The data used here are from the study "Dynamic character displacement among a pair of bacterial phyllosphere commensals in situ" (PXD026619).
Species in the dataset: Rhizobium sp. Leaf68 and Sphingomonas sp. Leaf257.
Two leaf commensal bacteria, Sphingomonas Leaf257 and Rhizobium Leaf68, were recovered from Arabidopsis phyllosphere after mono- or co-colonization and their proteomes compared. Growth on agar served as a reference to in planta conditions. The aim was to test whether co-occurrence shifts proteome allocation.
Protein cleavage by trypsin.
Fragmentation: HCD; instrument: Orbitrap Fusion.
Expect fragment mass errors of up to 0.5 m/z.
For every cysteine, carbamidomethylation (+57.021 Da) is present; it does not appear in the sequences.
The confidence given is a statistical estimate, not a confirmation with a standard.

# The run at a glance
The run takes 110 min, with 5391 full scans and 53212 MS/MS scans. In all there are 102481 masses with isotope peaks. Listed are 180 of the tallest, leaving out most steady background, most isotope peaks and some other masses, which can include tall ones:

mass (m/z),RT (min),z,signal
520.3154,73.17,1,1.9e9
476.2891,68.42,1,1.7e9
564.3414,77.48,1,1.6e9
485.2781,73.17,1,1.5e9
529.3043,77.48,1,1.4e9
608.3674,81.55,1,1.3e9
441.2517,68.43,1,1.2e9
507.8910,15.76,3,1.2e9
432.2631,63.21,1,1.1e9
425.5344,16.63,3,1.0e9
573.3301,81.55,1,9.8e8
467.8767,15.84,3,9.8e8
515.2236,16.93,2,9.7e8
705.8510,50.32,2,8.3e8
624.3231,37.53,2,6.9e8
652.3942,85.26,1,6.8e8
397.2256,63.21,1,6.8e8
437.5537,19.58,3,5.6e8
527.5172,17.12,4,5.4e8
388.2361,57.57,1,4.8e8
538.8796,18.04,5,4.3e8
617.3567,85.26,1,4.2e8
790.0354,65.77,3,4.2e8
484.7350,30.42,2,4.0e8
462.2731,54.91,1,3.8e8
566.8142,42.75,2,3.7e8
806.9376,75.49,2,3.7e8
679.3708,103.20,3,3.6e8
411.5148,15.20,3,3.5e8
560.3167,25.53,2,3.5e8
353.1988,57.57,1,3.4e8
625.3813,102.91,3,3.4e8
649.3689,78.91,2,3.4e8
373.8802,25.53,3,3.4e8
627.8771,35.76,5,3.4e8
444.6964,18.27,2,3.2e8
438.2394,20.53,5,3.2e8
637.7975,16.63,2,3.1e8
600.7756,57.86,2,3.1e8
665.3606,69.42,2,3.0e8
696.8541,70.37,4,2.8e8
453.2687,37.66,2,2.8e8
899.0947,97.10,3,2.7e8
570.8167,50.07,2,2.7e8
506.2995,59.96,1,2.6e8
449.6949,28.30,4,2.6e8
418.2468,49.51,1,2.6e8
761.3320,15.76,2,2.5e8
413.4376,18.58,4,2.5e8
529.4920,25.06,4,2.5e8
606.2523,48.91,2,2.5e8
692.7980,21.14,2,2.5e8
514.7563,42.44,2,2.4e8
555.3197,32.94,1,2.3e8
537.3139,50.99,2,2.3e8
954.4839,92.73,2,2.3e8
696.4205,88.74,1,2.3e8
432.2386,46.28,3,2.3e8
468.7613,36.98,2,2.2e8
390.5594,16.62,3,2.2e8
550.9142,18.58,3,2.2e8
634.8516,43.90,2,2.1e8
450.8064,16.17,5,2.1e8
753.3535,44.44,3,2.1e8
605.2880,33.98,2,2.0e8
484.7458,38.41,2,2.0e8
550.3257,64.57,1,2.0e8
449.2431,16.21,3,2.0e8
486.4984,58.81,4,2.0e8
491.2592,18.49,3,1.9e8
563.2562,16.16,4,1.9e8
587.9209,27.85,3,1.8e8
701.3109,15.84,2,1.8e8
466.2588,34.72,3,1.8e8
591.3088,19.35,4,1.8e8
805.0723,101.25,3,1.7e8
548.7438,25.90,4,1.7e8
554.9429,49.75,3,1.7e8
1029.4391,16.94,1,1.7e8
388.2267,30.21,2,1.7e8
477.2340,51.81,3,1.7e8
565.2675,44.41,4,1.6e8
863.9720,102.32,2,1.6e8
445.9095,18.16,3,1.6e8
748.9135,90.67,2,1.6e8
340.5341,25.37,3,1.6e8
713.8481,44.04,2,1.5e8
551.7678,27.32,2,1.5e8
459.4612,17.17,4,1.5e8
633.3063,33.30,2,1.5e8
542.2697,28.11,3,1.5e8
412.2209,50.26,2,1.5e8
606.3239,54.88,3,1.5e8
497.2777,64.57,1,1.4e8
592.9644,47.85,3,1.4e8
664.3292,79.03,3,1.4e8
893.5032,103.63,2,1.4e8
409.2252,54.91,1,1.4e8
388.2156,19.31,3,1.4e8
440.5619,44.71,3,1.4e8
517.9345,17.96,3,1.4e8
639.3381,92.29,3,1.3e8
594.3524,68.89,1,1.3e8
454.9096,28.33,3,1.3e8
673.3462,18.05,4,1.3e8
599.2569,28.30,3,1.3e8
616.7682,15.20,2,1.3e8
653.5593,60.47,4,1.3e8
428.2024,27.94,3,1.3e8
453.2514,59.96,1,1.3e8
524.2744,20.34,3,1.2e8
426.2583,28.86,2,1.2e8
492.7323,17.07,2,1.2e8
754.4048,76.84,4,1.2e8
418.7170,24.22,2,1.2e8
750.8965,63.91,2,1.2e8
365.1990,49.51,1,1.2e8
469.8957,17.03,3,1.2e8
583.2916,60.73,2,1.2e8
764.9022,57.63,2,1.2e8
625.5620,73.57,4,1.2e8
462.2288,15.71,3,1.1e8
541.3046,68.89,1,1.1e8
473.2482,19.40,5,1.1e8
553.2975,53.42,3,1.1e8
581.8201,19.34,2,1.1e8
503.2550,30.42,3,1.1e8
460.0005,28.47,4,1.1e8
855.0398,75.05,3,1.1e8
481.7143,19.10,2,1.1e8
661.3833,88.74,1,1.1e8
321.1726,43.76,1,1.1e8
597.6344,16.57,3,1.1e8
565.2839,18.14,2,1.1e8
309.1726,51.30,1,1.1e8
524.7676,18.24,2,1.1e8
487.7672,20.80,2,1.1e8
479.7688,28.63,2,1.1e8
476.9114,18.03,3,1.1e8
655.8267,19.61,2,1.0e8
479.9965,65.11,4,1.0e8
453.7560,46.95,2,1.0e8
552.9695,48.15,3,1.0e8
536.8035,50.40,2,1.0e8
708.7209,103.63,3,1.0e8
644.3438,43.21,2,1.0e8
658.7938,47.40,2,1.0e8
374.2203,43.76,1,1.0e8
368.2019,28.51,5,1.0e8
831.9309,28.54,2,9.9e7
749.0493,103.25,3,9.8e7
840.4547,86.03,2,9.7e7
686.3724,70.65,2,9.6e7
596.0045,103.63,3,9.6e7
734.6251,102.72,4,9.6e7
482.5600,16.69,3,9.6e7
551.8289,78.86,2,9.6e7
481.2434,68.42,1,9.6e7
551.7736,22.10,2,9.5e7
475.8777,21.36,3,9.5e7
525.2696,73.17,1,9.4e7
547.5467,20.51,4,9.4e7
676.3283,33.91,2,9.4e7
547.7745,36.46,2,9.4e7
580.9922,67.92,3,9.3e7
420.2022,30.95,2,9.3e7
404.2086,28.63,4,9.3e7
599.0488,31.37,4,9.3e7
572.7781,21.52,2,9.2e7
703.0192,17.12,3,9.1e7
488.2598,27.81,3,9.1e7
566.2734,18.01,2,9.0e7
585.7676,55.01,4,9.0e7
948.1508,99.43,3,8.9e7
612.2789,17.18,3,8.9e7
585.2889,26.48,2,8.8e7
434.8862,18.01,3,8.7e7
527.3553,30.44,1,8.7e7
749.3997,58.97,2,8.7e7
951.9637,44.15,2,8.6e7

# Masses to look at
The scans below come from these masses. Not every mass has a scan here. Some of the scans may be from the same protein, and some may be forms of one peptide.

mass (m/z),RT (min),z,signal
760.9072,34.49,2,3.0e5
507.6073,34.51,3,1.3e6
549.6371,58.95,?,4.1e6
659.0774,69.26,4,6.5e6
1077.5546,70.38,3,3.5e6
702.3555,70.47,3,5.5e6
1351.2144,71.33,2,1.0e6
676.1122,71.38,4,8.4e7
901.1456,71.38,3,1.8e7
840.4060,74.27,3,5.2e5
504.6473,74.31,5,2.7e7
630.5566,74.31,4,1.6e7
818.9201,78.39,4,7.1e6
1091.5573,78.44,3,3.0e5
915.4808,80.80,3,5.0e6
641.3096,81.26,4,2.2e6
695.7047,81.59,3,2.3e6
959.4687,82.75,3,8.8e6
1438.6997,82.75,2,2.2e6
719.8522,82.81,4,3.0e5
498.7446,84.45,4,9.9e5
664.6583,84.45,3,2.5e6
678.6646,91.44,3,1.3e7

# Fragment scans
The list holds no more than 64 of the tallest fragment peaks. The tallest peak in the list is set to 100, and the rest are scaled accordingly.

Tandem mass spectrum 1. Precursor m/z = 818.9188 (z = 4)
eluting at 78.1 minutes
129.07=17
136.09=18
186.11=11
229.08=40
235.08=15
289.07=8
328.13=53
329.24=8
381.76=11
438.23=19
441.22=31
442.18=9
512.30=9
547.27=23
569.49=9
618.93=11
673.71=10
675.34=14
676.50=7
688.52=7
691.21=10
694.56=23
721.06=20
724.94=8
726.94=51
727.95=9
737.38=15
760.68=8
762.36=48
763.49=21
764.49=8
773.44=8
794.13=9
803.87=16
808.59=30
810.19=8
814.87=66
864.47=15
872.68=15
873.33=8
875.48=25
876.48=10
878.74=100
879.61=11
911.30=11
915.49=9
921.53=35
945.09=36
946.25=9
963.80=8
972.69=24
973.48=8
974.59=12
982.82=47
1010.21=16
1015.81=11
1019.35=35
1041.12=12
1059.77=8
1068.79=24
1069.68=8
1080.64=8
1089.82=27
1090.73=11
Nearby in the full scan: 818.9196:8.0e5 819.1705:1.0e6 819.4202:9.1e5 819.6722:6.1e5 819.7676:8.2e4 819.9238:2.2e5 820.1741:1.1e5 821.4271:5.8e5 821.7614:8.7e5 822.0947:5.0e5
Proposed peptide: [+43.0058]-GQVLAKPGSITPHTDFQSEVYVLSKEEGGR
Confidence in the match: 85%
Close rivals: n/a
From: Elongation factor Tu (tuf, A0A147J9N6, Sphingomonas sanguinis)
Peaks accounted for: [(289.07, "y3"), (547.27, "y5"), (675.34, "y6"), (762.36, "y7"), (381.76, "y7++"), (875.48, "y8"), (438.23, "y8++"), (974.59, "y9"), (569.49, "y10++"), (618.93, "y11++"), (972.69, "y17++"), (1041.12, "y18++"), (694.56, "y18+++"), (1089.82, "y19++"), (760.68, "y20+++"), (878.74, "y24+++"), (945.09, "y26+++"), (982.82, "y27+++"), (1015.81, "y28+++"), (229.08, "b2"), (328.13, "b3"), (441.22, "b4"), (512.30, "b5"), (737.38, "b7"), (773.44, "b15++"), (911.30, "b17++"), (1019.35, "b19++"), (1068.79, "b20++"), (1080.64, "y19-H2O++"), (726.94, "y19+++ or y13++"), (864.47, "y15++ or b9-NH3"), (921.53, "y25+++ or y16++"), (136.09, "Y immonium"), (442.18, "b4 13C"), (676.50, "y6 13C"), (763.49, "y7 13C"), (876.48, "y8 13C")]

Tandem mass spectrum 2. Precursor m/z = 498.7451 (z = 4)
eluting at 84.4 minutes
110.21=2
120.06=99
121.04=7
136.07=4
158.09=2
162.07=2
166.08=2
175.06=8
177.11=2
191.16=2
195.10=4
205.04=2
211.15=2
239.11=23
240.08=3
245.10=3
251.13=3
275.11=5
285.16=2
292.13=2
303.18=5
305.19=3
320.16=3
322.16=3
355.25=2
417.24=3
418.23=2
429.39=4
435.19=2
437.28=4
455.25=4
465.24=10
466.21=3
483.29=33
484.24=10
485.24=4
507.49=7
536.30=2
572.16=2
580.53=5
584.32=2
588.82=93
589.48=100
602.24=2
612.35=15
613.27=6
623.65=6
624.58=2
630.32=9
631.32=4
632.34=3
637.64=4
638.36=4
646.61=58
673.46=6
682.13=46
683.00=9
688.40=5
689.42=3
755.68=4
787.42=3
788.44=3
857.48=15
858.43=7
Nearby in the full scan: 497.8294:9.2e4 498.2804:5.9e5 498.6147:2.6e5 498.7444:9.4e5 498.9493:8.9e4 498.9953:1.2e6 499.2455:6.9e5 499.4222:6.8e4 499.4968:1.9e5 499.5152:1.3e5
Proposed peptide: HTPFFAN[+0.9840]YRPQFYFR
Confidence in the match: 85%
Close rivals: n/a
From: Elongation factor Tu (tuf, A0A147J9N6, Sphingomonas sanguinis)
Peaks accounted for: [(175.06, "y1"), (322.16, "y2"), (857.48, "y6"), (507.49, "y7++"), (588.82, "y8++"), (646.61, "y9++"), (682.13, "y10++"), (239.11, "b2"), (483.29, "b4"), (630.32, "b5"), (305.19, "y2-NH3"), (465.24, "b4-H2O"), (612.35, "b5-H2O"), (120.06, "F immonium"), (136.07, "Y immonium"), (466.21, "b4-H2O 13C"), (484.24, "b4 13C"), (613.27, "b5-H2O 13C"), (631.32, "b5 13C"), (858.43, "y6 13C")]

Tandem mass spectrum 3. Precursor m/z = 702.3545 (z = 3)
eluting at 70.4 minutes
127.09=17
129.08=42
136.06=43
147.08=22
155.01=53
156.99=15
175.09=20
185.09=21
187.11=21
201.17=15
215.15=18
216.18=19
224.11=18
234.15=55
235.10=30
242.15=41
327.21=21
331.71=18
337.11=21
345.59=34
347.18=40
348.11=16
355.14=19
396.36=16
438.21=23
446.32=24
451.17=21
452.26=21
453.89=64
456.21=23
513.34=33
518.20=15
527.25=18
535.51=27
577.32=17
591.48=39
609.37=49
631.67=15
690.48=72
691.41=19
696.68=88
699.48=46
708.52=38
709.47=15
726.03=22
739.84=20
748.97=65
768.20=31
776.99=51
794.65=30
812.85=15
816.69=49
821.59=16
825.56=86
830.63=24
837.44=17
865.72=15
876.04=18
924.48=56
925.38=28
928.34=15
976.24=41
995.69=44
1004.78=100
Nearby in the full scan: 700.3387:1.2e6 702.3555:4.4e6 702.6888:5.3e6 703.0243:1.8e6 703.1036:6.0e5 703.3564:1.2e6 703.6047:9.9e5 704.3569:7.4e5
Proposed peptide: PGSITPHTDFQSEVYVLSK
Confidence in the match: 99%
Close rivals: n/a
From: Elongation factor Tu (tuf, A0A147J9N6, Sphingomonas sanguinis)
Peaks accounted for: [(147.08, "y1"), (234.15, "y2"), (347.18, "y3"), (446.32, "y4"), (609.37, "y5"), (837.44, "y7"), (924.48, "y8"), (776.99, "y13++"), (825.56, "y14++"), (876.04, "y15++"), (976.24, "y17++"), (1004.78, "y18++"), (155.01, "b2"), (242.15, "b3"), (355.14, "b4"), (456.21, "b5"), (345.59, "b7++"), (396.36, "b8++"), (453.89, "b9++"), (591.48, "b11++"), (699.48, "b13++"), (748.97, "b14++"), (830.63, "b15++"), (129.08, "y1-H2O"), (216.18, "y2-H2O"), (224.11, "b3-H2O"), (438.21, "b5-H2O"), (739.84, "b14-H2O++"), (821.59, "b15-H2O++"), (127.09, "a2"), (327.21, "a4"), (527.25, "b10++ or y9++"), (690.48, "b7 or b13-H2O++"), (708.52, "y6 or y12++"), (696.68, "precursor-H2O+++"), (136.06, "Y immonium"), (925.38, "y8 13C")]

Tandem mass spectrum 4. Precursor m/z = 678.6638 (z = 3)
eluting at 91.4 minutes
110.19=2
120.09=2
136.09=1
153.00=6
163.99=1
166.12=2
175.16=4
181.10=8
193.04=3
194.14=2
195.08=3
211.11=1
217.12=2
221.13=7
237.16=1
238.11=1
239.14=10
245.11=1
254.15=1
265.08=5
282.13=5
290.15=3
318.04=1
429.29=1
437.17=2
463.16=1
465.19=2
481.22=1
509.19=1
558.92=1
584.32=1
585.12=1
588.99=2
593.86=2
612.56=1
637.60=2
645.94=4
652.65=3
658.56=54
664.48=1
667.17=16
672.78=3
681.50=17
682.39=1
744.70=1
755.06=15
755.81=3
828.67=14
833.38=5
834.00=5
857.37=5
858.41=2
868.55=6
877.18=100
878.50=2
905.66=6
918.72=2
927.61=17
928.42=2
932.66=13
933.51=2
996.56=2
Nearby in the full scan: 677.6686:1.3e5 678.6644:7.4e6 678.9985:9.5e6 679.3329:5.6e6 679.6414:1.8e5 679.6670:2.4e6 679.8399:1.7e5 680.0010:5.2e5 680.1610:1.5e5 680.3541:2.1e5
Against scan 2, the neutral mass is about 42.02 Da heavier. The peaks in common include scan 2's y1, y6 and y8++.
Proposed peptide: [+43.0058]-HTPFFANYRPQFYFR
Confidence in the match: 80%
Close rivals: n/a
From: Elongation factor Tu (tuf, A0A147J9N6, Sphingomonas sanguinis), if the peptide is right
Peaks accounted for: [(175.16, "y1"), (857.37, "y6"), (588.99, "y8++"), (645.94, "y9++"), (681.50, "y10++"), (755.06, "y11++"), (828.67, "y12++"), (877.18, "y13++"), (927.61, "y14++"), (181.10, "b1"), (282.13, "b2"), (153.00, "a1")]

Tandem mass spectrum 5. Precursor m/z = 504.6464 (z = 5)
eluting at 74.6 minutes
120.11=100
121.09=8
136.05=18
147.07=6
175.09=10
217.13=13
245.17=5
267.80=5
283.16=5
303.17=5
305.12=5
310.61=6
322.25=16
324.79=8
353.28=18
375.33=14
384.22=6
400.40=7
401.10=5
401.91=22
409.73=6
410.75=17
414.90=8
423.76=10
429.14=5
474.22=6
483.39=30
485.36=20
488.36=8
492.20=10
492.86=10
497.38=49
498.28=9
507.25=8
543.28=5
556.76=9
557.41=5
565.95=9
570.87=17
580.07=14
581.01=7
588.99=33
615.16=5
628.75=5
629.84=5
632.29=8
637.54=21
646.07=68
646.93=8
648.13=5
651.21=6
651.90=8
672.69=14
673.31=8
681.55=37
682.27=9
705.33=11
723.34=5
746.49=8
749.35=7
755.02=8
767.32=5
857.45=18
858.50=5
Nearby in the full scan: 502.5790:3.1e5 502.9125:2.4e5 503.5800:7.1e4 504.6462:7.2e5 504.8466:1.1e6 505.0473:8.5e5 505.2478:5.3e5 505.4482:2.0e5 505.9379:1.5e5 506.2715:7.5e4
Relative to scan 2, the neutral mass is about 527.24 Da heavier. The peaks in common include that scan's y1, y2, y6 and y8++.
Proposed peptide: EEGGRHTPFFANYRPQFYFR
Confidence in the match: 99%
Close rivals: n/a
From: Elongation factor Tu (tuf, A0A147J9N6, Sphingomonas sanguinis)
Peaks accounted for: [(175.09, "y1"), (322.25, "y2"), (485.36, "y3"), (632.29, "y4"), (857.45, "y6"), (588.99, "y8++"), (646.07, "y9++"), (681.55, "y10++"), (755.02, "y11++"), (767.32, "b7"), (384.22, "b7++"), (580.07, "b10++"), (410.75, "b11+++"), (749.35, "b7-H2O"), (570.87, "b10-H2O++"), (120.11, "F immonium"), (136.05, "Y immonium"), (858.50, "y6 13C")]

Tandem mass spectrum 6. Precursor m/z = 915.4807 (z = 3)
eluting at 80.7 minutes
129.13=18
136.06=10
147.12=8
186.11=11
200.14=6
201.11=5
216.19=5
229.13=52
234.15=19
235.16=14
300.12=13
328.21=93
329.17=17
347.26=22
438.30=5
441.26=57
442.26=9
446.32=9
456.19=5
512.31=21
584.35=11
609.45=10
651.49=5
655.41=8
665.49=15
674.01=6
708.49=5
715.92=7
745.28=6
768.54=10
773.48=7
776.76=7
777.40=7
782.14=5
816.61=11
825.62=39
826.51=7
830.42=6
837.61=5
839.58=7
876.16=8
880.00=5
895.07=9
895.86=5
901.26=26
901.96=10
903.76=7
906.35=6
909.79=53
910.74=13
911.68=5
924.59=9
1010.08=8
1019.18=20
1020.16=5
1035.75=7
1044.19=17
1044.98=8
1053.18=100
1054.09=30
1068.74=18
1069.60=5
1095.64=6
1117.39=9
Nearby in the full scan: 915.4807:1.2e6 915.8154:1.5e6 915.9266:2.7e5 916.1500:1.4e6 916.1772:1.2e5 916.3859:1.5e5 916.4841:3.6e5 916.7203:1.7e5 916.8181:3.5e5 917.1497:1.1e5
Relative to scan 1, the neutral mass is about 528.23 Da lighter. The peaks in common include that scan's b2, b3, b4, b5, b15++, b19++ and b20++. Moved by the same mass, divided by the ion's charge: scan 1's y6 to 147.12 (y1 here), y7 to 234.15 (y2 here), y8 to 347.26 (y3 here), y9 to 446.32 (y4 here), y19++ to 825.62 (y14++ here).
Proposed peptide: [+43.0058]-GQVLAKPGSITPHTDFQSEVYVLSK
Confidence in the match: 90%
Close rivals: n/a
From: Elongation factor Tu (tuf, A0A147J9N6, Sphingomonas sanguinis)
Peaks accounted for: [(147.12, "y1"), (234.15, "y2"), (347.26, "y3"), (446.32, "y4"), (609.45, "y5"), (837.61, "y7"), (924.59, "y8"), (825.62, "y14++"), (584.35, "y15+++"), (1053.18, "y19++"), (1117.39, "y20++"), (229.13, "b2"), (328.21, "b3"), (441.26, "b4"), (512.31, "b5"), (1095.64, "b11"), (665.49, "b13++"), (715.92, "b14++"), (773.48, "b15++"), (1019.18, "b19++"), (1068.74, "b20++"), (129.13, "y1-H2O"), (216.19, "y2-H2O"), (816.61, "y14-H2O++"), (1044.19, "y19-H2O++"), (901.96, "b17-H2O++"), (1010.08, "b19-H2O++"), (300.12, "a3"), (909.79, "precursor-H2O+++"), (136.06, "Y immonium"), (442.26, "b4 13C")]

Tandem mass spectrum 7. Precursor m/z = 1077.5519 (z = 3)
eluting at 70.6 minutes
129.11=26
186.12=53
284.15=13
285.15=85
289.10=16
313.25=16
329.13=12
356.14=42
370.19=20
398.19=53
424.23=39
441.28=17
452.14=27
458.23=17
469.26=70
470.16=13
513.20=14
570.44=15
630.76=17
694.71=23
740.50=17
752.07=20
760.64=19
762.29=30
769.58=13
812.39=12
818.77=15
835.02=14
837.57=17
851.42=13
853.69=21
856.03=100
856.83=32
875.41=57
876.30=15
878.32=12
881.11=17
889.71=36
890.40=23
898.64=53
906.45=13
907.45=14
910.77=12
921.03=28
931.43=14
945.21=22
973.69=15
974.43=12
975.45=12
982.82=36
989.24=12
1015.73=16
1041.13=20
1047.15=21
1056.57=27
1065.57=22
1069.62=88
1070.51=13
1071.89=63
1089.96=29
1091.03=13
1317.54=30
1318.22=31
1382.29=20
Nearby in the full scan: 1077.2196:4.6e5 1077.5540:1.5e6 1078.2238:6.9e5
Proposed peptide: GQVLAKPGSITPHTDFQ[+0.9840]SEVYVLSKEEGGR
Confidence in the match: 50%
Close rivals: GQVLAKPGSITPHTDFQSEVYVLSKEEGGR at M+1, 40%
From: Elongation factor Tu (tuf, A0A147J9N6, Sphingomonas sanguinis)
Peaks accounted for under the best match: [(289.10, "y3"), (762.29, "y7"), (875.41, "y8"), (974.43, "y9"), (1089.96, "y19++"), (1317.54, "y24++"), (945.21, "y26+++"), (982.82, "y27+++"), (186.12, "b2"), (285.15, "b3"), (398.19, "b4"), (469.26, "b5"), (752.07, "b15++"), (890.40, "b17++"), (856.03, "y15-H2O++"), (452.14, "b5-NH3"), (881.11, "b17-H2O++"), (370.19, "a4"), (441.28, "a5"), (694.71, "y18+++ or b14++"), (1071.89, "precursor-H2O+++"), (470.16, "b5 13C"), (876.30, "y8 13C")]

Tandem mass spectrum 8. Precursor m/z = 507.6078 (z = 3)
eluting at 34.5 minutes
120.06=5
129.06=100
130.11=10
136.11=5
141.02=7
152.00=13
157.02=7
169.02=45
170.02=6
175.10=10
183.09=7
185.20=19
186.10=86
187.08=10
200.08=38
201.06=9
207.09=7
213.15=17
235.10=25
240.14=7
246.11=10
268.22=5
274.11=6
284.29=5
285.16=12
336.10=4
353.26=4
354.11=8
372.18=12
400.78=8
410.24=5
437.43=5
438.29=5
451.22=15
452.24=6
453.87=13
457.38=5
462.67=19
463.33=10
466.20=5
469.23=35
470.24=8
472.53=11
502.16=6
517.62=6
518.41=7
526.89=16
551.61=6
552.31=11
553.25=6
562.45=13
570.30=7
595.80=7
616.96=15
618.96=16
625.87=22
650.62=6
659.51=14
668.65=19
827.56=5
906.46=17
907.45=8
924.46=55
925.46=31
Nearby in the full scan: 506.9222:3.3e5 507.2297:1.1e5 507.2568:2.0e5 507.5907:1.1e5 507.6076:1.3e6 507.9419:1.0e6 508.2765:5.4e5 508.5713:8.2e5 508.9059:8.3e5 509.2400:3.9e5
Proposed peptide: GQVLAKPGSITPHTD
Confidence in the match: 99%
Close rivals: n/a
From: Elongation factor Tu (tuf, A0A147J9N6, Sphingomonas sanguinis)
Peaks accounted for: [(235.10, "y2"), (372.18, "y3"), (469.23, "y4"), (570.30, "y5"), (924.46, "y9"), (462.67, "y9++"), (562.45, "y11++"), (618.96, "y12++"), (668.65, "y13++"), (186.10, "b2"), (285.16, "b3"), (354.11, "y3-H2O"), (552.31, "y5-H2O"), (906.46, "y9-H2O"), (453.87, "y9-H2O++"), (659.51, "y13-H2O++"), (169.02, "b2-NH3"), (268.22, "b3-NH3"), (451.22, "y4-H2O or b5-H2O"), (526.89, "y10++ or b11++"), (470.24, "y4 13C"), (907.45, "y9-H2O 13C"), (925.46, "y9 13C")]

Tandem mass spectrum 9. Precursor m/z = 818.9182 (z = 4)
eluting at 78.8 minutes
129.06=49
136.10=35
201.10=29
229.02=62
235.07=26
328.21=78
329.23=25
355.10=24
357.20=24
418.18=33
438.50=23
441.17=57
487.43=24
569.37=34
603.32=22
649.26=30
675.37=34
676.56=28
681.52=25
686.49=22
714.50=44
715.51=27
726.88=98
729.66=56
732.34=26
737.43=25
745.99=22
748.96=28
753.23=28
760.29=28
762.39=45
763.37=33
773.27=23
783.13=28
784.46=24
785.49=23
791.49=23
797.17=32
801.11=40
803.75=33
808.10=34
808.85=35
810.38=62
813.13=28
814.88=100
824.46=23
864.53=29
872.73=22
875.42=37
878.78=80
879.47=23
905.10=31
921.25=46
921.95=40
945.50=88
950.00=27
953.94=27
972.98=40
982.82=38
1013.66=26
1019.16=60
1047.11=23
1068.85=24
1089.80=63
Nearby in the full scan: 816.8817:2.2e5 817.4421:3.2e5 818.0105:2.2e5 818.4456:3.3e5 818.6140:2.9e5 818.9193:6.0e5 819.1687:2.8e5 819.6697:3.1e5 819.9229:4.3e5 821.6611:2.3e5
The same precursor as scan 1. Shared peaks include that scan's y6, y7, y8, y8++, y10++, y19++, y24+++ and y27+++.
Proposed peptide: [+43.0058]-GQVLAKPGSITPHTDFQSEVYVLSKEEGGR
Confidence in the match: 90%
Close rivals: n/a
From: Elongation factor Tu (tuf, A0A147J9N6, Sphingomonas sanguinis)
Peaks accounted for: [(418.18, "y4"), (675.37, "y6"), (762.39, "y7"), (875.42, "y8"), (438.50, "y8++"), (569.37, "y10++"), (864.53, "y15++"), (921.95, "y16++"), (1089.80, "y19++"), (878.78, "y24+++"), (982.82, "y27+++"), (229.02, "b2"), (328.21, "b3"), (737.43, "b7"), (773.27, "b15++"), (1019.16, "b19++"), (1068.85, "b20++"), (201.10, "a2"), (441.17, "b4 or b9++"), (726.88, "y19+++ or y13++"), (136.10, "Y immonium")]

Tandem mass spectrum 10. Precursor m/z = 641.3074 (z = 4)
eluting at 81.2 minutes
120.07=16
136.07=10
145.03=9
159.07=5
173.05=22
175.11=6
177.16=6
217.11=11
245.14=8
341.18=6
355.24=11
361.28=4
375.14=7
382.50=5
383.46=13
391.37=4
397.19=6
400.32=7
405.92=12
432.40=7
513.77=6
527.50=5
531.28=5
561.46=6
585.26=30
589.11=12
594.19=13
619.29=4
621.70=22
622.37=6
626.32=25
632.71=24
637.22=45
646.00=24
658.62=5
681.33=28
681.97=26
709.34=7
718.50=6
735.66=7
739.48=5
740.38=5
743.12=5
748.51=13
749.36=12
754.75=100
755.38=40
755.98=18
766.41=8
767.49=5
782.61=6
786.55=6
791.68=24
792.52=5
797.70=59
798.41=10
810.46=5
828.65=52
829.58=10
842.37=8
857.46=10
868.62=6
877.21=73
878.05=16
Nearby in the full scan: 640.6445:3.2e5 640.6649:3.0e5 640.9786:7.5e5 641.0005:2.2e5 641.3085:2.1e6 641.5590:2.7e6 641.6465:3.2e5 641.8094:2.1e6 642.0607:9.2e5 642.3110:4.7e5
Against scan 5, the neutral mass is about 43.00 Da heavier. The peaks in common include that scan's y1, y6, y8++ and y9++. Shifted by that mass, divided by the ion's charge: scan 5's b7 to 810.46, b7++ to 405.92.
Proposed peptide: [+43.0058]-EEGGRHTPFFANYRPQFYFR
Confidence in the match: 85%
Close rivals: n/a
From: Elongation factor Tu (tuf, A0A147J9N6, Sphingomonas sanguinis)
Peaks accounted for: [(175.11, "y1"), (857.46, "y6"), (589.11, "y8++"), (646.00, "y9++"), (828.65, "y12++"), (877.21, "y13++"), (585.26, "y13+++"), (797.70, "y19+++"), (173.05, "b1"), (709.34, "b6"), (355.24, "b6++"), (810.46, "b7"), (405.92, "b7++"), (341.18, "b3-H2O"), (145.03, "a1"), (681.33, "y10++ or a6"), (754.75, "y11++ or y18+++"), (120.07, "F immonium"), (136.07, "Y immonium")]

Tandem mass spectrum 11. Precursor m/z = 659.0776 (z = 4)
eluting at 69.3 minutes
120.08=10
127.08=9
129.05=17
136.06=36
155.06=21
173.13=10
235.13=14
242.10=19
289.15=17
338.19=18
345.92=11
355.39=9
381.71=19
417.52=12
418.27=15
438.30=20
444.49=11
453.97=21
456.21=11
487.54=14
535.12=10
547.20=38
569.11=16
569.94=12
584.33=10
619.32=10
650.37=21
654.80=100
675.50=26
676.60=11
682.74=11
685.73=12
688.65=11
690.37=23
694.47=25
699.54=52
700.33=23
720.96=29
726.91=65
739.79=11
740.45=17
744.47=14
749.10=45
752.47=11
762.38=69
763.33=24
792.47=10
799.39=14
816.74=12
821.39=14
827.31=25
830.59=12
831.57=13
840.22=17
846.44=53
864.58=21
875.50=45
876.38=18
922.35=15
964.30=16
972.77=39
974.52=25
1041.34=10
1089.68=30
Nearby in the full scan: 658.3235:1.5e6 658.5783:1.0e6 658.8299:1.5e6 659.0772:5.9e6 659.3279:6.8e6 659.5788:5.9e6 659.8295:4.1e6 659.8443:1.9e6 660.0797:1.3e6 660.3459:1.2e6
Against scan 3, this peptide measures about 528.24 Da heavier. The peaks in common include scan 3's b2, b3, b5, b7++, b9++, b13++, b14++ and b15++. Moved by the same mass, divided by the ion's charge: scan 3's y2 to 762.38 (y7 here), y3 to 875.50 (y8 here), y4 to 974.52 (y9 here), y13++ to 1041.34 (y18++ here), y14++ to 1089.68 (y19++ here).
Proposed peptide: PGSITPHTDFQSEVYVLSKEEGGR
Confidence in the match: 99%
Close rivals: n/a
From: Elongation factor Tu (tuf, A0A147J9N6, Sphingomonas sanguinis)
Peaks accounted for: [(289.15, "y3"), (418.27, "y4"), (547.20, "y5"), (762.38, "y7"), (381.71, "y7++"), (875.50, "y8"), (974.52, "y9"), (726.91, "y13++"), (864.58, "y15++"), (972.77, "y17++"), (1041.34, "y18++"), (1089.68, "y19++"), (846.44, "y23+++"), (155.06, "b2"), (242.10, "b3"), (456.21, "b5"), (690.37, "b7"), (345.92, "b7++"), (453.97, "b9++"), (699.54, "b13++"), (749.10, "b14++"), (830.59, "b15++"), (127.08, "a2"), (338.19, "y6++ or b4-NH3"), (438.30, "y8++ or b5-H2O"), (654.80, "precursor-H2O++++"), (120.08, "F immonium"), (136.06, "Y immonium"), (763.33, "y7 13C"), (876.38, "y8 13C")]

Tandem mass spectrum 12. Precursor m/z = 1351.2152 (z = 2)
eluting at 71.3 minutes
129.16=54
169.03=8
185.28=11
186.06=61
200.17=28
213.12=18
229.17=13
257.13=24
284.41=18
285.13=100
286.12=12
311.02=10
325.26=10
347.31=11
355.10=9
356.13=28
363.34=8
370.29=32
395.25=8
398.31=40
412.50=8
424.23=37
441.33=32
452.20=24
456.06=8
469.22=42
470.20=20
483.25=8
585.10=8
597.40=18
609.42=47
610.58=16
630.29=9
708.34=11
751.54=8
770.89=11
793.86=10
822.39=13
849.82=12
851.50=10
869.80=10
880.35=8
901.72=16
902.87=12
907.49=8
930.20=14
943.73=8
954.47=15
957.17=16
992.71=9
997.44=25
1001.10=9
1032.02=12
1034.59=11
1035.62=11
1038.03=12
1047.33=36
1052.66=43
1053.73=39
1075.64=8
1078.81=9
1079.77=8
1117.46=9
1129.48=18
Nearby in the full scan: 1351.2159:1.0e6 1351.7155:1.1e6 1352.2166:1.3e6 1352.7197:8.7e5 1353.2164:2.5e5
Against scan 6, this peptide measures about 43.00 Da lighter. Recurring here: that scan's y3 and y5. Shifted by that mass, divided by the ion's charge: that scan's b2 to 186.06, b3 to 285.13, b4 to 398.31, b5 to 469.22, b20++ to 1047.33.
Proposed peptide: GQVLAKPGSITPHTDFQSEVYVLSK
Confidence in the match: 90%
Close rivals: n/a
From: Elongation factor Tu (tuf, A0A147J9N6, Sphingomonas sanguinis)
Peaks accounted for: [(347.31, "y3"), (609.42, "y5"), (186.06, "b2"), (285.13, "b3"), (398.31, "b4"), (469.22, "b5"), (597.40, "b6"), (751.54, "b8"), (1047.33, "b20++"), (129.16, "y1-H2O"), (907.49, "y8-NH3"), (169.03, "b2-NH3"), (452.20, "b5-NH3"), (257.13, "a3"), (370.29, "a4"), (441.33, "a5"), (708.34, "y6 or y12++"), (1034.59, "b11-H2O or y9-H2O"), (1052.66, "b11 or y9"), (610.58, "y5 13C")]

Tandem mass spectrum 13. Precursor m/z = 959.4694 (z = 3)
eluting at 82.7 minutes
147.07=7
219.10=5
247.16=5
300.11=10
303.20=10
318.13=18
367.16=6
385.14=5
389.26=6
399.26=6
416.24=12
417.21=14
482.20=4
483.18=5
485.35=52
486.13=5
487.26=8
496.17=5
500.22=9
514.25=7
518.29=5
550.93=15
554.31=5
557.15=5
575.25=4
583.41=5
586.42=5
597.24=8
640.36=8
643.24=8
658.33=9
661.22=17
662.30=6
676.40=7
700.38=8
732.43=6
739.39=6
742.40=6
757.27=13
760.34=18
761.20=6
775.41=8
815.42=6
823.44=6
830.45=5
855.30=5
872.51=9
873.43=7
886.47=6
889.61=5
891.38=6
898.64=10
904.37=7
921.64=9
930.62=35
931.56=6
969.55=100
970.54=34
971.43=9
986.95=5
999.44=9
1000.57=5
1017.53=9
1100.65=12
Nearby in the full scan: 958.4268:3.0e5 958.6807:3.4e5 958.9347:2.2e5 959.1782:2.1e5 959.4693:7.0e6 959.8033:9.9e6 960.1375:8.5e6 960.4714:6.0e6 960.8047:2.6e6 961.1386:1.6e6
Proposed peptide: TTDVTGTVELPEGTEM[+15.9949]VMPGDNVALGVK
Confidence in the match: 95%
Close rivals: n/a
From: Elongation factor Tu (tuf, A0A147J9N6, Sphingomonas sanguinis)
Peaks accounted for: [(147.07, "y1"), (303.20, "y3"), (416.24, "y4"), (487.26, "y5"), (586.42, "y6"), (700.38, "y7"), (815.42, "y8"), (872.51, "y9"), (969.55, "y10"), (485.35, "y10++"), (1100.65, "y11"), (550.93, "y11++"), (930.62, "y18++"), (986.95, "y19++"), (318.13, "b3"), (417.21, "b4"), (518.29, "b5"), (575.25, "b6"), (676.40, "b7"), (775.41, "b8"), (904.37, "b9"), (1017.53, "b10"), (921.64, "y18-H2O++"), (300.11, "b3-H2O"), (500.22, "b5-H2O"), (658.33, "b7-H2O"), (886.47, "b9-H2O"), (999.44, "b10-H2O"), (389.26, "a4"), (970.54, "y10 13C"), (1000.57, "b10-H2O 13C")]

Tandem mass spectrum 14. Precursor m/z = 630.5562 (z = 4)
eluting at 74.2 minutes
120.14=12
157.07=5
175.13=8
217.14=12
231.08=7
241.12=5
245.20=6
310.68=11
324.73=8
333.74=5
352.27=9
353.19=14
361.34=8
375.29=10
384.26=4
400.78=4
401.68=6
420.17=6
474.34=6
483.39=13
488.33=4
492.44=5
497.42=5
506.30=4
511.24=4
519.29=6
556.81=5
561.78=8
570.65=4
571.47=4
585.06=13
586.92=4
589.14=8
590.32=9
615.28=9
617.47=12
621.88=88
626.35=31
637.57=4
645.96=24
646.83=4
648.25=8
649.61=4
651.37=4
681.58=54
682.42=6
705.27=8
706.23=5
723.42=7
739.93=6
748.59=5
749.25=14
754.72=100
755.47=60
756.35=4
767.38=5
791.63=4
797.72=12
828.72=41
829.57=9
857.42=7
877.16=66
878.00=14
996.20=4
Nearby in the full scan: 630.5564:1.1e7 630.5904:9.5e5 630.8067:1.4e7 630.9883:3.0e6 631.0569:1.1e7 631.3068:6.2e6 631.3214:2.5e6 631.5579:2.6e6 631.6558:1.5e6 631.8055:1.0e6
The same neutral mass as scan 5, in a different charge state and at about the same time. The peaks in common include scan 5's b7, b7++, y1, y6, y9++ and y10++.
Proposed peptide: EEGGRHTPFFANYRPQFYFR
Confidence in the match: 99%
Close rivals: n/a
From: Elongation factor Tu (tuf, A0A147J9N6, Sphingomonas sanguinis)
Peaks accounted for: [(175.13, "y1"), (857.42, "y6"), (645.96, "y9++"), (681.58, "y10++"), (828.72, "y12++"), (877.16, "y13++"), (585.06, "y13+++"), (996.20, "y15++"), (797.72, "y19+++"), (333.74, "b6++"), (767.38, "b7"), (384.26, "b7++"), (506.30, "b9++"), (157.07, "y1-H2O"), (241.12, "b2-H2O"), (511.24, "b5-H2O"), (648.25, "b6-H2O"), (749.25, "b7-H2O"), (231.08, "a2"), (615.28, "b11++ or y4-NH3"), (754.72, "y18+++ or y11++"), (626.35, "precursor-H2O++++"), (120.14, "F immonium")]

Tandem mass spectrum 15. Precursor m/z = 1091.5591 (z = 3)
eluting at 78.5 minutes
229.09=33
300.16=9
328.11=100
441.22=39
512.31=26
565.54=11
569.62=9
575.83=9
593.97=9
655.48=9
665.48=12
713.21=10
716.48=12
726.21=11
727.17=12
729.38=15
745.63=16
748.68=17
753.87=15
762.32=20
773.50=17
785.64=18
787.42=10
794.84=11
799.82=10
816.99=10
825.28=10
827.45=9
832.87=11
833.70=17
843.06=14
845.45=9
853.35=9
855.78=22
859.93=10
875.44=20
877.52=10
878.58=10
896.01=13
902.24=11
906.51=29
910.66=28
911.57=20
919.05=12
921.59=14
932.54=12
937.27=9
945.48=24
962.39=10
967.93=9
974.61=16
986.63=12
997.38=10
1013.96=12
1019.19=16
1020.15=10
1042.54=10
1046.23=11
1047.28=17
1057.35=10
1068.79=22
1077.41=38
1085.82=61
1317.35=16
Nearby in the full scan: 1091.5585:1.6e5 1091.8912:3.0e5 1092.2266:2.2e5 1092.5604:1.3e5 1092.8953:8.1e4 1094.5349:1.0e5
Same neutral mass as scan 1, at another charge and at about the same time. Recurring here: that scan's b4, b5, b15++, b19++, b20++, y7, y8 and y9.
Proposed peptide: [+43.0058]-GQVLAKPGSITPHTDFQSEVYVLSKEEGGR
Confidence in the match: 90%
Close rivals: n/a
From: Elongation factor Tu (tuf, A0A147J9N6, Sphingomonas sanguinis)
Peaks accounted for: [(762.32, "y7"), (875.44, "y8"), (974.61, "y9"), (1317.35, "y24++"), (229.09, "b2"), (328.11, "b3"), (441.22, "b4"), (512.31, "b5"), (665.48, "b13++"), (773.50, "b15++"), (1019.19, "b19++"), (1068.79, "b20++"), (300.16, "a3"), (1085.82, "precursor-H2O+++")]

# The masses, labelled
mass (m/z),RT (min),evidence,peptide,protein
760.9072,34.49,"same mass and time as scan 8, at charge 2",GQVLAKPGSITPHTD,tuf
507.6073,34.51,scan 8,GQVLAKPGSITPHTD,tuf
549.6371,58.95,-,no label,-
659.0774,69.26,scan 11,PGSITPHTDFQSEVYVLSKEEGGR,tuf
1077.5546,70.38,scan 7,GQVLAKPGSITPHTDFQ[+0.9840]SEVYVLSKEEGGR (uncertain),tuf
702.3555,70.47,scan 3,PGSITPHTDFQSEVYVLSK,tuf
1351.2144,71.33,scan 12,GQVLAKPGSITPHTDFQSEVYVLSK,tuf
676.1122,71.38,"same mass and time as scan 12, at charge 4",GQVLAKPGSITPHTDFQSEVYVLSK,tuf
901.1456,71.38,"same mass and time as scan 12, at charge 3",GQVLAKPGSITPHTDFQSEVYVLSK,tuf
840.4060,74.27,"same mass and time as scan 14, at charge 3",EEGGRHTPFFANYRPQFYFR,tuf
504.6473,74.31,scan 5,EEGGRHTPFFANYRPQFYFR,tuf
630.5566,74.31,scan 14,EEGGRHTPFFANYRPQFYFR,tuf
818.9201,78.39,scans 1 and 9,[+43.0058]-GQVLAKPGSITPHTDFQSEVYVLSKEEGGR,tuf
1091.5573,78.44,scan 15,[+43.0058]-GQVLAKPGSITPHTDFQSEVYVLSKEEGGR,tuf
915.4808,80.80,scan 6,[+43.0058]-GQVLAKPGSITPHTDFQSEVYVLSK,tuf
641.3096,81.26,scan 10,[+43.0058]-EEGGRHTPFFANYRPQFYFR,tuf
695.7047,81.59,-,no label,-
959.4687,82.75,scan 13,TTDVTGTVELPEGTEM[+15.9949]VMPGDNVALGVK,tuf
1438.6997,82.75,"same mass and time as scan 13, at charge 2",TTDVTGTVELPEGTEM[+15.9949]VMPGDNVALGVK,tuf
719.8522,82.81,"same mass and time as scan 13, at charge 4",TTDVTGTVELPEGTEM[+15.9949]VMPGDNVALGVK,tuf
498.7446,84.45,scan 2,HTPFFAN[+0.9840]YRPQFYFR,tuf
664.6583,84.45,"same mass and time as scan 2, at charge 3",HTPFFAN[+0.9840]YRPQFYFR,tuf
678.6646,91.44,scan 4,[+43.0058]-HTPFFANYRPQFYFR (uncertain),"tuf, if the peptide is right"

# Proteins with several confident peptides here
- Scans 1, 2, 3, 5, 6, 7, 8, 9, 10, 11, 12, 13, 14 and 15: 8 peptides of Elongation factor Tu (tuf, A0A147J9N6, Sphingomonas sanguinis). These scans cover residues 293-365 of its 397 residues. Scan 4 may belong here too.